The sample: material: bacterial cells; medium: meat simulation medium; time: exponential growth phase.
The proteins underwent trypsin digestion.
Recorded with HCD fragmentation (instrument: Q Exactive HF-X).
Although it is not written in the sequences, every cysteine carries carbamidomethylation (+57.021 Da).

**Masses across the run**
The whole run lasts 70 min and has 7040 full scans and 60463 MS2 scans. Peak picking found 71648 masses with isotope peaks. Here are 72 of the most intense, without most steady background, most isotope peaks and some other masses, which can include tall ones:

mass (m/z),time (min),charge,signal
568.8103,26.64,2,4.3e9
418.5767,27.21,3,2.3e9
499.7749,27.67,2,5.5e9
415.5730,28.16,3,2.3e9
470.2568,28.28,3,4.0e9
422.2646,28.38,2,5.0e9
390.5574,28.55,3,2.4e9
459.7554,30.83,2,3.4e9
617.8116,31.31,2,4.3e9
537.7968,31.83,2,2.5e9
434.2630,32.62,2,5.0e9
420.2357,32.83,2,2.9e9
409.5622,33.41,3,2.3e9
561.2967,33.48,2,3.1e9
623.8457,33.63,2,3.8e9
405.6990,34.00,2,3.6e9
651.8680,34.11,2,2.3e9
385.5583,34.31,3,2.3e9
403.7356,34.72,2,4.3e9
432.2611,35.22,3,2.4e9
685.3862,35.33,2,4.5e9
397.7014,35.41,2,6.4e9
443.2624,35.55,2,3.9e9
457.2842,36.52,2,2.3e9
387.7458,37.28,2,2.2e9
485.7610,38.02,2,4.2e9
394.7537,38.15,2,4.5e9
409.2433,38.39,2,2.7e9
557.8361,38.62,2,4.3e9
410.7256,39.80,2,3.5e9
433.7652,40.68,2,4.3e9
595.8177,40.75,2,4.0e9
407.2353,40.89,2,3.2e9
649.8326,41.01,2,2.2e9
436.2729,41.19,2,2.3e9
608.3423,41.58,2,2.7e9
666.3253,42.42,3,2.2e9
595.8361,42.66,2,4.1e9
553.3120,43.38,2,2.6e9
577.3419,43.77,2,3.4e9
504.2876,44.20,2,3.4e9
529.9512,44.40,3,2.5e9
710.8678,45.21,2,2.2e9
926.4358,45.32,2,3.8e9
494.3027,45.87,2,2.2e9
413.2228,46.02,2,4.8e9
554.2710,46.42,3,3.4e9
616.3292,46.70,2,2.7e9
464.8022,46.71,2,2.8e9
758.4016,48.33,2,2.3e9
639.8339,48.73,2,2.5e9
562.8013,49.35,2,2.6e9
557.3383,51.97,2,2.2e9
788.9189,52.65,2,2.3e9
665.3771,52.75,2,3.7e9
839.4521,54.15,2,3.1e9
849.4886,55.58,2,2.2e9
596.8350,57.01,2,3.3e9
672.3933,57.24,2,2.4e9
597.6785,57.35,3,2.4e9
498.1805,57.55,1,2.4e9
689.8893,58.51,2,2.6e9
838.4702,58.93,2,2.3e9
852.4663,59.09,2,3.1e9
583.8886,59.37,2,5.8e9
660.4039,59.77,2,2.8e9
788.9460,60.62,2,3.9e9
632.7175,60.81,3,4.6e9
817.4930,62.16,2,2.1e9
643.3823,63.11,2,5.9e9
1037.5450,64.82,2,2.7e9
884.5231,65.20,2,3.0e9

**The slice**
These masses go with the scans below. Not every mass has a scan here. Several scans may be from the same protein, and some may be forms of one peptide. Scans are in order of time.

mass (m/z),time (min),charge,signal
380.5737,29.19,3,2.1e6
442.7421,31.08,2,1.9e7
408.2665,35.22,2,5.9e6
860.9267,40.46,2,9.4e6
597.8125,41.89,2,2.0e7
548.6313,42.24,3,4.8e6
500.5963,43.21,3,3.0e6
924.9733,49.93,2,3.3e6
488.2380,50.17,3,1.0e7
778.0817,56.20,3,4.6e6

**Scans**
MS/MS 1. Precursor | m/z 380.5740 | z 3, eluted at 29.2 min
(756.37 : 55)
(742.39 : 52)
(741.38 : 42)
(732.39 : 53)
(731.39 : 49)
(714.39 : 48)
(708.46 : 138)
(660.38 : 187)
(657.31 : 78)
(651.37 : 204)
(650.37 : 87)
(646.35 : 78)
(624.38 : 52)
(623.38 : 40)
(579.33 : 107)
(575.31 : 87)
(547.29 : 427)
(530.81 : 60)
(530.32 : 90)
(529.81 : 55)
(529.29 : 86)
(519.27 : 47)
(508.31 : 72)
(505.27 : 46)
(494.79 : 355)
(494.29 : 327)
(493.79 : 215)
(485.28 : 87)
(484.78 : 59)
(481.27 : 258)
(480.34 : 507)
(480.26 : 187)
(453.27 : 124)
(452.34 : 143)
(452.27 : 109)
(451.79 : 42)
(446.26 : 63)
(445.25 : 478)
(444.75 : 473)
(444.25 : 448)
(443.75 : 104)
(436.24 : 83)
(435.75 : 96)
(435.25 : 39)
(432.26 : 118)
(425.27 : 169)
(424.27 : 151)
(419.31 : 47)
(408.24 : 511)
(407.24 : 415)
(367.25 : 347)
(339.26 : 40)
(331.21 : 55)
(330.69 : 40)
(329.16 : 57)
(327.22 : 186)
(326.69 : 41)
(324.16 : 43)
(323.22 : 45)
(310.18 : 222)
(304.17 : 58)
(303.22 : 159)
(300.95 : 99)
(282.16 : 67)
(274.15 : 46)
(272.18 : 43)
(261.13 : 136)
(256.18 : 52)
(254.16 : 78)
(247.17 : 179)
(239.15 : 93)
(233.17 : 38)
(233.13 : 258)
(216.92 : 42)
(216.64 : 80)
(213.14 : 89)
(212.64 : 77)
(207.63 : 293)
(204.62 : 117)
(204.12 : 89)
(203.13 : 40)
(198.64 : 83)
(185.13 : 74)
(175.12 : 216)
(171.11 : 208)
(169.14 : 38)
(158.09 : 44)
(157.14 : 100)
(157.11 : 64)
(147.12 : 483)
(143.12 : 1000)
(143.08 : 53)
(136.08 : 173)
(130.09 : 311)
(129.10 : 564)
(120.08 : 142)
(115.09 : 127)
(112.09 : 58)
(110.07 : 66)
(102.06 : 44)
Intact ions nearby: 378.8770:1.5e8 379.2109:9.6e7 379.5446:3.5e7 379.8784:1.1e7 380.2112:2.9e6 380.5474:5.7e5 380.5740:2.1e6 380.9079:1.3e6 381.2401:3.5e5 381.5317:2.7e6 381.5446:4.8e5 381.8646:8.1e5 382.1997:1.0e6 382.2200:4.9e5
Ion assignments: 175.12 y1; 303.22 y2; 432.26 y3; 216.64 y3^2+; 547.29 y4; 274.15 y4^2+; 660.38 y5; 330.69 y5^2+; 254.16 b2; 367.25 b3; 480.34 b4; 708.46 b6; 157.11 y1-H2O; 158.09 y1-NH3; 207.63 y3-H2O^2+; 339.26 a3; 452.34 a4; 102.06 E immonium; 112.09 R-NH3 immonium
Assignment: RPILIDEKR (prob. 0.65) or RPIIIDEKR (prob. 0.35)

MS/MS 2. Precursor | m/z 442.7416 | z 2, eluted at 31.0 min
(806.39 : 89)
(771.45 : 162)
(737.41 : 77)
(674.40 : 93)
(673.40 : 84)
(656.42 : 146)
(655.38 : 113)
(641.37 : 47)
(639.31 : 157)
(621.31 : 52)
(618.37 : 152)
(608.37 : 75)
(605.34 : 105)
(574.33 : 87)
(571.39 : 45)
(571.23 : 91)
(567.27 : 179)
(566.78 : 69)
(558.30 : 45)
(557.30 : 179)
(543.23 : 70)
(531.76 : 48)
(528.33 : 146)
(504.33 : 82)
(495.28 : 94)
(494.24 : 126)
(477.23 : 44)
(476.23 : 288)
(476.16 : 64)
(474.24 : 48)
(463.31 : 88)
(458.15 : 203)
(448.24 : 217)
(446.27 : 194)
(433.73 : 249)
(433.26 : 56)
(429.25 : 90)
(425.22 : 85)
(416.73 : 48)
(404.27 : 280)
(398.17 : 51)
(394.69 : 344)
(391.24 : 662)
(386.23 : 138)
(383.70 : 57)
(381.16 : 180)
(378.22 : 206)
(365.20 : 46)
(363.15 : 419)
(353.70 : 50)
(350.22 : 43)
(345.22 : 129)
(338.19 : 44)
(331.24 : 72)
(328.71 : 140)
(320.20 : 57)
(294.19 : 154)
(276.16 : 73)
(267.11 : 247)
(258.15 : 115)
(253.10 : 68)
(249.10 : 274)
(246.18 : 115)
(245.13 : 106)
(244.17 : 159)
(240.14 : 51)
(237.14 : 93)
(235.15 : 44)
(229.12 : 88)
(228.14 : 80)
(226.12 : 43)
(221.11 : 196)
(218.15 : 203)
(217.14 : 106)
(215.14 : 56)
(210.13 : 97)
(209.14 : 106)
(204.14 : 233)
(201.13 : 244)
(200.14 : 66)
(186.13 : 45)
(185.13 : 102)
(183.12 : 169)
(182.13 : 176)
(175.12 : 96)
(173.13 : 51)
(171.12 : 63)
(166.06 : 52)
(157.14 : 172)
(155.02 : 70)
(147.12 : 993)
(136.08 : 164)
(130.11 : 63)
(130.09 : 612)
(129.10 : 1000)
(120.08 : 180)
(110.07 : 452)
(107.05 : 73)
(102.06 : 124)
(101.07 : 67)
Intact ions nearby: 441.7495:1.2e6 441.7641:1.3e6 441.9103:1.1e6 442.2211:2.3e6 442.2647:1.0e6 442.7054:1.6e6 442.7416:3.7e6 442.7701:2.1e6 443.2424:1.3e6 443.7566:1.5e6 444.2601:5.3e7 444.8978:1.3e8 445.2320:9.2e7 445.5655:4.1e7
Ion assignments: 147.12 y1; 294.19 y2; 391.24 y3; 504.33 y4; 618.37 y5; 378.22 y6^2+; 267.11 b2; 381.16 b3; 129.10 y1-H2O; 130.09 y1-NH3; 249.10 b2-H2O; 363.15 b3-H2O; 476.23 b4-H2O; 102.06 a1; 433.73 precursor-H2O^2+; 365.20 internal-HNI; 110.07 H immonium; 120.08 F immonium; 130.11 y1-H2O isotope
Assignment: EHNIPFK (prob. 0.99)

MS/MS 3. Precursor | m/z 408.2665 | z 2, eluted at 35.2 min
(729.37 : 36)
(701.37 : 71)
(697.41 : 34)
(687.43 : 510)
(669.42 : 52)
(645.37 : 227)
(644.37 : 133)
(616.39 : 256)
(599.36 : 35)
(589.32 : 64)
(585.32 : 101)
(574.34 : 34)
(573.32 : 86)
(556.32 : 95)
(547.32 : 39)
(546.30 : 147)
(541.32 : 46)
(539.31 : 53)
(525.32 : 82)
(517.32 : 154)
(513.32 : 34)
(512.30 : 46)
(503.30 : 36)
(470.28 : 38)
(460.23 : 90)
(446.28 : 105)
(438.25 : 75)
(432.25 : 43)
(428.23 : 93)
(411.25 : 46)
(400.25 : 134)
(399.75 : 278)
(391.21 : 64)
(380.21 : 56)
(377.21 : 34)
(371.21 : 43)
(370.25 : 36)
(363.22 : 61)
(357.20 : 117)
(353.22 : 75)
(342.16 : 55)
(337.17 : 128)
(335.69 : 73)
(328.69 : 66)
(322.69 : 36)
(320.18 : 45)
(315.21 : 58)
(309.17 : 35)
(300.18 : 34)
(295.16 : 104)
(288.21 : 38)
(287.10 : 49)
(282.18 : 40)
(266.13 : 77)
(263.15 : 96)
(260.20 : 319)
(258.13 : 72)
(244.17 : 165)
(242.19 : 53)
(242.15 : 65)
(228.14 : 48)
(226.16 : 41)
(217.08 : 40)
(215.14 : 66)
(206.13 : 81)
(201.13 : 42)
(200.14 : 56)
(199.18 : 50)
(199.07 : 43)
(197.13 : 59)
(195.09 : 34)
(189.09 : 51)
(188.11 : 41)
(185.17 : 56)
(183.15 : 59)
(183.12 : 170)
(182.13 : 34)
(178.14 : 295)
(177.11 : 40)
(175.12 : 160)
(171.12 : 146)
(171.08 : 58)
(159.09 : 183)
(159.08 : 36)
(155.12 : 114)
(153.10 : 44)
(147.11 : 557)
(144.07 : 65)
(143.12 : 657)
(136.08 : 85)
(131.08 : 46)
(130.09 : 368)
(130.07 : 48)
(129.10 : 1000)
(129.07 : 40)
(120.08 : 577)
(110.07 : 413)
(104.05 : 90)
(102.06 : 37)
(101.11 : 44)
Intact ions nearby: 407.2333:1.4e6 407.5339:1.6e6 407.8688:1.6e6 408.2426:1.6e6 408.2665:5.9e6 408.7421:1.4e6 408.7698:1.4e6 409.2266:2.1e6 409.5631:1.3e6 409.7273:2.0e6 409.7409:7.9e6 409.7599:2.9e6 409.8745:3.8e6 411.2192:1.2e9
Ion assignments: 147.11 y1; 260.20 y2; 446.28 y3; 517.32 y4; 616.39 y5; 687.43 y6; 200.14 b2; 370.25 b4; 669.42 b6; 129.10 y1-H2O; 130.09 y1-NH3; 242.19 y2-H2O; 599.36 y5-NH3; 182.13 b2-H2O; 183.12 b2-NH3; 282.18 b3-NH3; 353.22 b4-NH3; 539.31 b5-NH3; 101.11 a1; 399.75 precursor-NH3^2+; 242.15 internal-AVA; 357.20 internal-VAW; 371.21 internal-AWL; 428.23 internal-AVAW; 470.28 internal-VAWL; 159.09 W immonium
Assignment: KAVAWLK (prob. 0.99)

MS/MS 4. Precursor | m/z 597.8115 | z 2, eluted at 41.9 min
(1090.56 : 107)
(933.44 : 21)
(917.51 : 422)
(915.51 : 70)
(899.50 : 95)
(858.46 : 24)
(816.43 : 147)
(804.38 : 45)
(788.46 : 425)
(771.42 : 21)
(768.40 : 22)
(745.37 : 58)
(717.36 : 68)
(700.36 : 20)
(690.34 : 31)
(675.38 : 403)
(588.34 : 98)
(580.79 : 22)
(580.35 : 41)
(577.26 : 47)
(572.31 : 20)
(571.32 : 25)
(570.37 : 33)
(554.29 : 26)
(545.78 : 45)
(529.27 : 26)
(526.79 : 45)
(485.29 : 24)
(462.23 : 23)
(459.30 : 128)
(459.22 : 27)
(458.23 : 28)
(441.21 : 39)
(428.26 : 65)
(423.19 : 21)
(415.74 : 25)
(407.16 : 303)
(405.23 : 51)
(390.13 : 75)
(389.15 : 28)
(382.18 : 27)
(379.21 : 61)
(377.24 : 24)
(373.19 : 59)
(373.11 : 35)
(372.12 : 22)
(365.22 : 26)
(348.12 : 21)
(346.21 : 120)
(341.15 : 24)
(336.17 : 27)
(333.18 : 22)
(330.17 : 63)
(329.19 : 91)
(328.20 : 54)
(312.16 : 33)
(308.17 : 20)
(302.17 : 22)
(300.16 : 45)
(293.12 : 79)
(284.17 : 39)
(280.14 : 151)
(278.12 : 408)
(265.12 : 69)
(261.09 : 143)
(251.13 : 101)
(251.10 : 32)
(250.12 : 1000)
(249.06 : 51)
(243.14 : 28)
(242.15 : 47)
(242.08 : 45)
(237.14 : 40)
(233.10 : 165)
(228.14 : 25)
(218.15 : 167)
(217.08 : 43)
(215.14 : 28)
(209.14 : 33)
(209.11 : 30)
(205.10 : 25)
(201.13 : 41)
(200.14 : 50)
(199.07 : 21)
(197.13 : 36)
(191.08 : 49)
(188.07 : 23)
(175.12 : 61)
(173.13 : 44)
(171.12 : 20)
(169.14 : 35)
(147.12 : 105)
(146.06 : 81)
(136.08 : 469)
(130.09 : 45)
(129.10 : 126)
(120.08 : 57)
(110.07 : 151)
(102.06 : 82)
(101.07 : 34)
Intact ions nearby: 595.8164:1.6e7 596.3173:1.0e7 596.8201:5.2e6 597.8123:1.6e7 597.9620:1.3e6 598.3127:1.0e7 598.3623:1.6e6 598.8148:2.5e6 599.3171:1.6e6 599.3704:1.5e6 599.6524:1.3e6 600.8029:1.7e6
Ion assignments: 147.12 y1; 218.15 y2; 346.21 y3; 459.30 y4; 588.34 y5; 675.38 y6; 788.46 y7; 917.51 y8; 278.12 b2; 407.16 b3; 129.10 y1-H2O; 130.09 y1-NH3; 200.14 y2-H2O; 201.13 y2-NH3; 328.20 y3-H2O; 329.19 y3-NH3; 571.32 y5-NH3; 899.50 y8-H2O; 261.09 b2-NH3; 389.15 b3-H2O; 390.13 b3-NH3; 250.12 a2; 199.07 internal-SE-H2O; 215.14 internal-EL-CO; 217.08 internal-SE; 242.15 internal-LQ; 243.14 internal-EL; 265.12 internal-YE-CO; 293.12 internal-YE; 312.16 internal-ELS-H2O; 330.17 internal-ELS; 458.23 internal-SELQ; 459.22 internal-ELSE; 101.07 Q immonium; 102.06 E immonium; 136.08 Y immonium
Assignment: NYELSELQAK (prob. 0.99)

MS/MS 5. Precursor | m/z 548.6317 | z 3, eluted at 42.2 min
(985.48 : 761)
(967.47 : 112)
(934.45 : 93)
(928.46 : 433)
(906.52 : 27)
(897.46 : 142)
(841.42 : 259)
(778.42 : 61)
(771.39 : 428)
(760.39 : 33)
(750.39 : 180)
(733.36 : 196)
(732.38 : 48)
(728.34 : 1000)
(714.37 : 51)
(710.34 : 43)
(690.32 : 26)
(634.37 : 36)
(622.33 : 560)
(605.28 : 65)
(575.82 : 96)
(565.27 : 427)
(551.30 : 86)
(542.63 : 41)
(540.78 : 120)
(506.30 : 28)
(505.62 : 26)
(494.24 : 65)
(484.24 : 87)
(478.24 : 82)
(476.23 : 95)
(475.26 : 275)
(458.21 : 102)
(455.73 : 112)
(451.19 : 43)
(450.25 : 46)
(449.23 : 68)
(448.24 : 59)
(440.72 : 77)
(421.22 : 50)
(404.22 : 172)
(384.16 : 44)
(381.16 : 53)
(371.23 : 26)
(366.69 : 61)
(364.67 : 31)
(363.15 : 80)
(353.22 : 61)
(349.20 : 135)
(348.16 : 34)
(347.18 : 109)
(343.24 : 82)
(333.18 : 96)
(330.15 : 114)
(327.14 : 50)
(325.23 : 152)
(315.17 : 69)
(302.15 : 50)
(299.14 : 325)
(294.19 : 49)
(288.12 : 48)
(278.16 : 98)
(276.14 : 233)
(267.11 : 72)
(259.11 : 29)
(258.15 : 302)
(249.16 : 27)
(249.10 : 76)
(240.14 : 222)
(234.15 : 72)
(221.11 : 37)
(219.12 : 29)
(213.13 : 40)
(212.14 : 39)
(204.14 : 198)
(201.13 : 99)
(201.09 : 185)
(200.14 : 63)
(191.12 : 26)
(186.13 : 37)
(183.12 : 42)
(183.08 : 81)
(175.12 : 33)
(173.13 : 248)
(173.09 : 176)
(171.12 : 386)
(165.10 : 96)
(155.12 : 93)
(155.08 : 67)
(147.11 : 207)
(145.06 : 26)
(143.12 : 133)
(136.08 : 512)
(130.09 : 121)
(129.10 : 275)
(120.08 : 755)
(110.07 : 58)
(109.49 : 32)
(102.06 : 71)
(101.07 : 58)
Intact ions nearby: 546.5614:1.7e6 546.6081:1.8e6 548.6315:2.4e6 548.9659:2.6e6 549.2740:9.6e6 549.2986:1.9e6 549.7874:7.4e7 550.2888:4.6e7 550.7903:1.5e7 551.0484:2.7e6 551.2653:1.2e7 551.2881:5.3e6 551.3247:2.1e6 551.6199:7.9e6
Relative to scan 2, this peptide measures about 759.40 Da heavier. Recurring here: scan 2's b2, b3, y1 and y2.
Ion assignments: 147.11 y1; 294.19 y2; 204.14 y3^2+; 778.42 y6; 906.52 y7; 575.82 y9^2+; 505.62 y12^3+; 267.11 b2; 381.16 b3; 494.24 b4; 129.10 y1-H2O; 130.09 y1-NH3; 249.10 b2-H2O; 363.15 b3-H2O; 476.23 b4-H2O; 102.06 a1; 542.63 precursor-H2O^3+; 101.07 Q immonium; 110.07 H immonium; 120.08 F immonium
Assignment: EHNIPFKEQNLFK (prob. 0.99)
Probably co-isolated: EAFQFAAEGK/2 at m/z 549.28, with 201.09 b2; 333.18 y3; 348.16 b3; 404.22 y4; 475.26 y5; 622.33 y6; 750.39 y7; 897.46 y8

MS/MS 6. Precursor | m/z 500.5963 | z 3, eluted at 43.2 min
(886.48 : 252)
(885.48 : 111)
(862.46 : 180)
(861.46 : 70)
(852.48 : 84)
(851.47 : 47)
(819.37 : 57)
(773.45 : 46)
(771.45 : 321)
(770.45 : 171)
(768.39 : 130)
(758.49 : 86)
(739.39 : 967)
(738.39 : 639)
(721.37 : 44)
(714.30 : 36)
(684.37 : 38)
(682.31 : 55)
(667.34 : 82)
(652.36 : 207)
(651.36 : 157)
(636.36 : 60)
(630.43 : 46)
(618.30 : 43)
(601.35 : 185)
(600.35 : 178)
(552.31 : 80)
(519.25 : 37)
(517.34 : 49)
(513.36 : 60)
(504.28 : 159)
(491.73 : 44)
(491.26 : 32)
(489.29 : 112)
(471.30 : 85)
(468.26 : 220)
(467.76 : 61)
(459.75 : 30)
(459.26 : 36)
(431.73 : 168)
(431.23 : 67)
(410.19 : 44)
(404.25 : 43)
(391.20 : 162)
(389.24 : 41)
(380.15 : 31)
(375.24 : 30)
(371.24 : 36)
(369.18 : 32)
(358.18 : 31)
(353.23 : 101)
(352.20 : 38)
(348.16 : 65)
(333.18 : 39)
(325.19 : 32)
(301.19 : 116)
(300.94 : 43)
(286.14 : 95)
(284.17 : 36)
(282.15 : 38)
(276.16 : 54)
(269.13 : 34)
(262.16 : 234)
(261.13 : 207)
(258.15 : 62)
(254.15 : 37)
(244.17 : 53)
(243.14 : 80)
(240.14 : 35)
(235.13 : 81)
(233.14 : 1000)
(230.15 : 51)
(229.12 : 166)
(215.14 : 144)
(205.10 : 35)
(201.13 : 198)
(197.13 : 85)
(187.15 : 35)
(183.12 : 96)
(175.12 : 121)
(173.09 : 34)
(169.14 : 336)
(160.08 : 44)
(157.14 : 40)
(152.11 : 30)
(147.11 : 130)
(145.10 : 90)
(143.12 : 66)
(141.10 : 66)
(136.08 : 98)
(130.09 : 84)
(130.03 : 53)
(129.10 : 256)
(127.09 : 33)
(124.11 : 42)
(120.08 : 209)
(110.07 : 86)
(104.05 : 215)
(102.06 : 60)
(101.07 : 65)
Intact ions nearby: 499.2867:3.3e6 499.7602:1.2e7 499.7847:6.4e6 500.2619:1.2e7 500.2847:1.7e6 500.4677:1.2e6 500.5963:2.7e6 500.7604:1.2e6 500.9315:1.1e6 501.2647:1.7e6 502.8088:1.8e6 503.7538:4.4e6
Ion assignments: 147.11 y1; 276.16 y2; 389.24 y3; 552.31 y4; 667.34 y5; 768.39 y6; 684.37 y11^2+; 618.30 b5; 129.10 y1-H2O; 130.09 y1-NH3; 258.15 y2-H2O; 205.10 a2; 101.07 Q immonium; 102.06 E immonium; 104.05 M immonium; 136.08 Y immonium
Assignment: MTKQELTDYLEK at M+1 (prob. 0.90)

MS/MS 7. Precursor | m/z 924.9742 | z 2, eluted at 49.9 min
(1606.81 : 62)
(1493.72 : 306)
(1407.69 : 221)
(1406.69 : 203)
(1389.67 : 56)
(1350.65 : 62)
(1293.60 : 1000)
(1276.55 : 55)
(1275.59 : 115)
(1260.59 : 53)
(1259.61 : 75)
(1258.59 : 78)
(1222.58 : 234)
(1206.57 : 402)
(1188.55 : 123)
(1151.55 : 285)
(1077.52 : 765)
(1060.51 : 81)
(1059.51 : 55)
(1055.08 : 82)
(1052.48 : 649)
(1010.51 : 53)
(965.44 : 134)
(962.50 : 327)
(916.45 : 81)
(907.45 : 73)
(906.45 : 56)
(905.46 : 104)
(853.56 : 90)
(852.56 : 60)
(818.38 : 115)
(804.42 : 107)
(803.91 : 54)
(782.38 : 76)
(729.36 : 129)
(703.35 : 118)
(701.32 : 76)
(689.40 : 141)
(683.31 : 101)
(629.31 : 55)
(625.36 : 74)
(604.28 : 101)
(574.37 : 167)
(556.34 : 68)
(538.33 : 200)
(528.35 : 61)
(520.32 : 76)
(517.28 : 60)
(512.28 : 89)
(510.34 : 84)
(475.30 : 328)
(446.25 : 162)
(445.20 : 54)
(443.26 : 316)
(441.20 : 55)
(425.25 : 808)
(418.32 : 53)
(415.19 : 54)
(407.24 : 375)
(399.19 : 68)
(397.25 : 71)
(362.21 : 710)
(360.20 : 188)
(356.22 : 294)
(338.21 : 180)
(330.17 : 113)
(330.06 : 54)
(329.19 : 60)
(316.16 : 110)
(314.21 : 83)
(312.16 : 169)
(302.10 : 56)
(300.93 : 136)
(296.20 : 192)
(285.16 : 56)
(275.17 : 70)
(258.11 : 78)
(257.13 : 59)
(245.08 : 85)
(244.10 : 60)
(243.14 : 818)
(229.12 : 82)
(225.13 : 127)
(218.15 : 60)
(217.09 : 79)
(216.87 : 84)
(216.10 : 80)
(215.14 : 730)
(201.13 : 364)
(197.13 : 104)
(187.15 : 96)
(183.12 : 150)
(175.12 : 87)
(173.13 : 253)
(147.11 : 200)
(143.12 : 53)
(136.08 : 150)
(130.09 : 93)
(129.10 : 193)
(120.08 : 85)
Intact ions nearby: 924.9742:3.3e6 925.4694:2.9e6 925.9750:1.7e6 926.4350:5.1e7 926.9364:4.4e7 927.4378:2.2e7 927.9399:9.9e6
Ion assignments: 147.11 y1; 275.17 y2; 362.21 y3; 475.30 y4; 574.37 y5; 689.40 y6; 804.42 y7; 905.46 y8; 962.50 y9; 1077.52 y10; 1206.57 y11; 1293.60 y12; 1406.69 y13; 1493.72 y14; 1606.81 y15; 803.91 y15^2+; 243.14 b2; 356.22 b3; 443.26 b4; 556.34 b5; 129.10 y1-H2O; 130.09 y1-NH3; 1059.51 y10-H2O; 1060.51 y10-NH3; 1188.55 y11-H2O; 1275.59 y12-H2O; 1276.55 y12-NH3; 1389.67 y13-NH3; 225.13 b2-H2O; 338.21 b3-H2O; 425.25 b4-H2O; 538.33 b5-H2O; 625.36 b6-H2O; 215.14 a2; 528.35 a5; 916.45 precursor-NH3^2+; 173.13 internal-LS-CO; 183.12 internal-LS-H2O; 201.13 internal-LS; 216.10 internal-SQ; 217.09 internal-SE; 245.08 internal-EN(deam); 296.20 internal-ILS-H2O; 302.10 internal-EN(deam)G; 312.16 internal-LSE-H2O; 314.21 internal-ILS; 329.19 internal-ISQ; 330.17 internal-LSE; 445.20 internal-LSEN(deam); 1407.69 y13 isotope
Assignment: EILSLSEN(deam)GTDDVISQK (prob. 0.99)

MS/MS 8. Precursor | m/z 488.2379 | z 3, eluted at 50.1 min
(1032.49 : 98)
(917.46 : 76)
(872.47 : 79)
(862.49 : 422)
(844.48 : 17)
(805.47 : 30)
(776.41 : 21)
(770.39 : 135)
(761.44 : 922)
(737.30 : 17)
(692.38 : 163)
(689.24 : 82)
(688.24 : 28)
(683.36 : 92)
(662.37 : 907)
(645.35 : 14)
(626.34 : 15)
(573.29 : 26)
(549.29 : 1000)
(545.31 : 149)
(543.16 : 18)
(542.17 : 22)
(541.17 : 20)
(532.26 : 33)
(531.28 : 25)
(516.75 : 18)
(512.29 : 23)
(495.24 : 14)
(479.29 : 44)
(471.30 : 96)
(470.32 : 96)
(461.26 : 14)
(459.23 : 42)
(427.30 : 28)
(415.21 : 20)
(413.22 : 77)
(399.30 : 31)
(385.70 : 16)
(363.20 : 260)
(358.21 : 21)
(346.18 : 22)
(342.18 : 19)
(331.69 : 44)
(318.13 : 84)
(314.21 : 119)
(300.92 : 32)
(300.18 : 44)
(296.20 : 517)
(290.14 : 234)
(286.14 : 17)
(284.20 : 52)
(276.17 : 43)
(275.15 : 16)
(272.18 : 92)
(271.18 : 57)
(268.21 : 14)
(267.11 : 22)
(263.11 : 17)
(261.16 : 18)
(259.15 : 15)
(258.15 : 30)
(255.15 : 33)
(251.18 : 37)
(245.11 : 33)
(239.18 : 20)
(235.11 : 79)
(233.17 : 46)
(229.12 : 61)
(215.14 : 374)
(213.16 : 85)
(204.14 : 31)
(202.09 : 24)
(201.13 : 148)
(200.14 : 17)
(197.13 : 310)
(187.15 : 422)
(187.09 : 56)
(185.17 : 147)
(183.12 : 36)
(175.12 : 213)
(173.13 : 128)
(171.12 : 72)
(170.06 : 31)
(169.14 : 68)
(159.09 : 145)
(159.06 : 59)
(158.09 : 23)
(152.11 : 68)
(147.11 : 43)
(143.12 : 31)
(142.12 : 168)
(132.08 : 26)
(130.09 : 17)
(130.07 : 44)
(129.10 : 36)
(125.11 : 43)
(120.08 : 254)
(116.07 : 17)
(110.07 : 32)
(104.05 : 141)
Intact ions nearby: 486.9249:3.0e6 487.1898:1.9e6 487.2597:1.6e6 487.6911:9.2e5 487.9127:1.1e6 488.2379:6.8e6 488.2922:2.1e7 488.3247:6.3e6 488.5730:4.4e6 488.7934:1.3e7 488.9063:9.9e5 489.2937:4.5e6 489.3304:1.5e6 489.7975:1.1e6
Ion assignments: 147.11 y1; 413.22 y3; 512.29 y4; 683.36 y6; 342.18 y6^2+; 770.39 y7; 385.70 y7^2+; 917.46 y8; 459.23 y8^2+; 1032.49 y9; 516.75 y9^2+; 573.29 y10^2+; 318.13 b2; 129.10 y1-H2O; 130.09 y1-NH3; 258.15 y2-H2O; 290.14 a2; 104.05 M immonium; 110.07 H immonium; 120.08 F immonium; 159.09 W immonium
Assignment: MWLDFSGNVHEK (prob. 0.98)

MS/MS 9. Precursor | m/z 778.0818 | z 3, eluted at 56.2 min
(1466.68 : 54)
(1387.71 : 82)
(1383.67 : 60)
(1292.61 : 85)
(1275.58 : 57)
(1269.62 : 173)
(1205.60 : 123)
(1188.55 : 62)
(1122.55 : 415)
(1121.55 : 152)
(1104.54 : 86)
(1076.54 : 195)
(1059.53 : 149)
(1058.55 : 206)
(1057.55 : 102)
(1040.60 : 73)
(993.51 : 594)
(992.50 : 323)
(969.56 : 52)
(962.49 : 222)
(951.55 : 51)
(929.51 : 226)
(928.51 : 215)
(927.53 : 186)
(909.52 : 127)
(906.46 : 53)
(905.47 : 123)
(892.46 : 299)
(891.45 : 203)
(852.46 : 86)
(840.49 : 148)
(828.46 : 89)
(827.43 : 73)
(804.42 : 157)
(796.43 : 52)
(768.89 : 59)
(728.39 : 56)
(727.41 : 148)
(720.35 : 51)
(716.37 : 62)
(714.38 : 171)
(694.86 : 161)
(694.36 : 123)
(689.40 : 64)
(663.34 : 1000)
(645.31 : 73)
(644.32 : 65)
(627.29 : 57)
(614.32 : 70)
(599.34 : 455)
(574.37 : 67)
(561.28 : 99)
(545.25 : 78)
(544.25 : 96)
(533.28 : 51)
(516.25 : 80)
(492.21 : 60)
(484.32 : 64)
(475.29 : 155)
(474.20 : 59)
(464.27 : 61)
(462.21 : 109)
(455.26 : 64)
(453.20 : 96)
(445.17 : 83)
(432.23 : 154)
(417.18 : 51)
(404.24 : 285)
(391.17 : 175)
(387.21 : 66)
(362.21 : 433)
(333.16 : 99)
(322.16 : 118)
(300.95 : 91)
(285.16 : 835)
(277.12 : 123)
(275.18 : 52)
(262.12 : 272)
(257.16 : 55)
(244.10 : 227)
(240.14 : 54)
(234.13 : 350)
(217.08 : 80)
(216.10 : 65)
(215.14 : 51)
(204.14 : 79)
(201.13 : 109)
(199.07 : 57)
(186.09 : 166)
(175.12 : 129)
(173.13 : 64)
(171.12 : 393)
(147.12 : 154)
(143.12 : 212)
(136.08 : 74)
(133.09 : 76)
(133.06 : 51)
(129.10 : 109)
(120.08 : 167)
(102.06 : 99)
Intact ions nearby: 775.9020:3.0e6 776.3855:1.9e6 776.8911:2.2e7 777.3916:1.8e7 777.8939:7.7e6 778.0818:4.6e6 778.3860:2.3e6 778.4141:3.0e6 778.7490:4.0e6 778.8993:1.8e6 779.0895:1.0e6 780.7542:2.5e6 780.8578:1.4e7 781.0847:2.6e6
Relative to scan 7, this peptide measures about 483.29 Da heavier. The peaks in common include that scan's y2, y3, y4, y5, y6, y7, y8 and y9.
Ion assignments: 147.12 y1; 275.18 y2; 362.21 y3; 475.29 y4; 574.37 y5; 689.40 y6; 804.42 y7; 905.47 y8; 962.49 y9; 1076.54 y10; 1292.61 y12; 244.10 b2; 614.32 b5; 727.41 b6; 840.49 b7; 927.53 b8; 464.27 b8^2+; 1040.60 b9; 714.38 b13^2+; 129.10 y1-H2O; 1188.55 y11-NH3; 1275.58 y12-NH3; 1387.71 y13-H2O; 909.52 b8-H2O; 455.26 b8-H2O^2+; 216.10 a2; 102.06 E immonium
Assignment: DQLKEILSLSENGTDDVISQK (prob. 0.99)
Probably co-isolated: VANFETLDPLM(ox)MR/2 at m/z 776.89, with 171.12 b2; 175.12 y1; 285.16 b3; 432.23 b4; 453.20 y3; 561.28 b5; 663.34 y5; 891.45 y7; 992.50 y8; 1121.55 y9

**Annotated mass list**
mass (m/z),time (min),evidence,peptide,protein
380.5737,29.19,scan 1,RPILIDEKR (I or L uncertain),spxA
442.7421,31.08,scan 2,EHNIPFK,spxA
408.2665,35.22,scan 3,KAVAWLK,spxA
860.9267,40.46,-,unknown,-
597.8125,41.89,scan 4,NYELSELQAK,spxA
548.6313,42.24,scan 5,EHNIPFKEQNLFK,spxA
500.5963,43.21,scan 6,MTKQELTDYLEK at M+1,Uncharacterized protein (A0A1D2KWW3)
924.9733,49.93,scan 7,EILSLSEN(deam)GTDDVISQK,spxA
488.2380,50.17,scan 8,MWLDFSGNVHEK,Uncharacterized protein (A0A1D2KWW3)
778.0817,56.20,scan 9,DQLKEILSLSENGTDDVISQK,spxA

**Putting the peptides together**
- Scans 1, 2, 3, 4, 5, 7 and 9: 7 peptides of Regulatory protein Spx (Redox-active center Transcription regulation) (spxA, A0A1D2KDF5). These scans cover residues 15-34, 40-60, 92-100 and 120-129 of its 136 residues.
- Scans 6 and 8: 2 peptides of Uncharacterized protein (BTBSAS_260012, A0A1D2KWW3). These scans cover residues 1-12 and 53-64 of its 101 residues.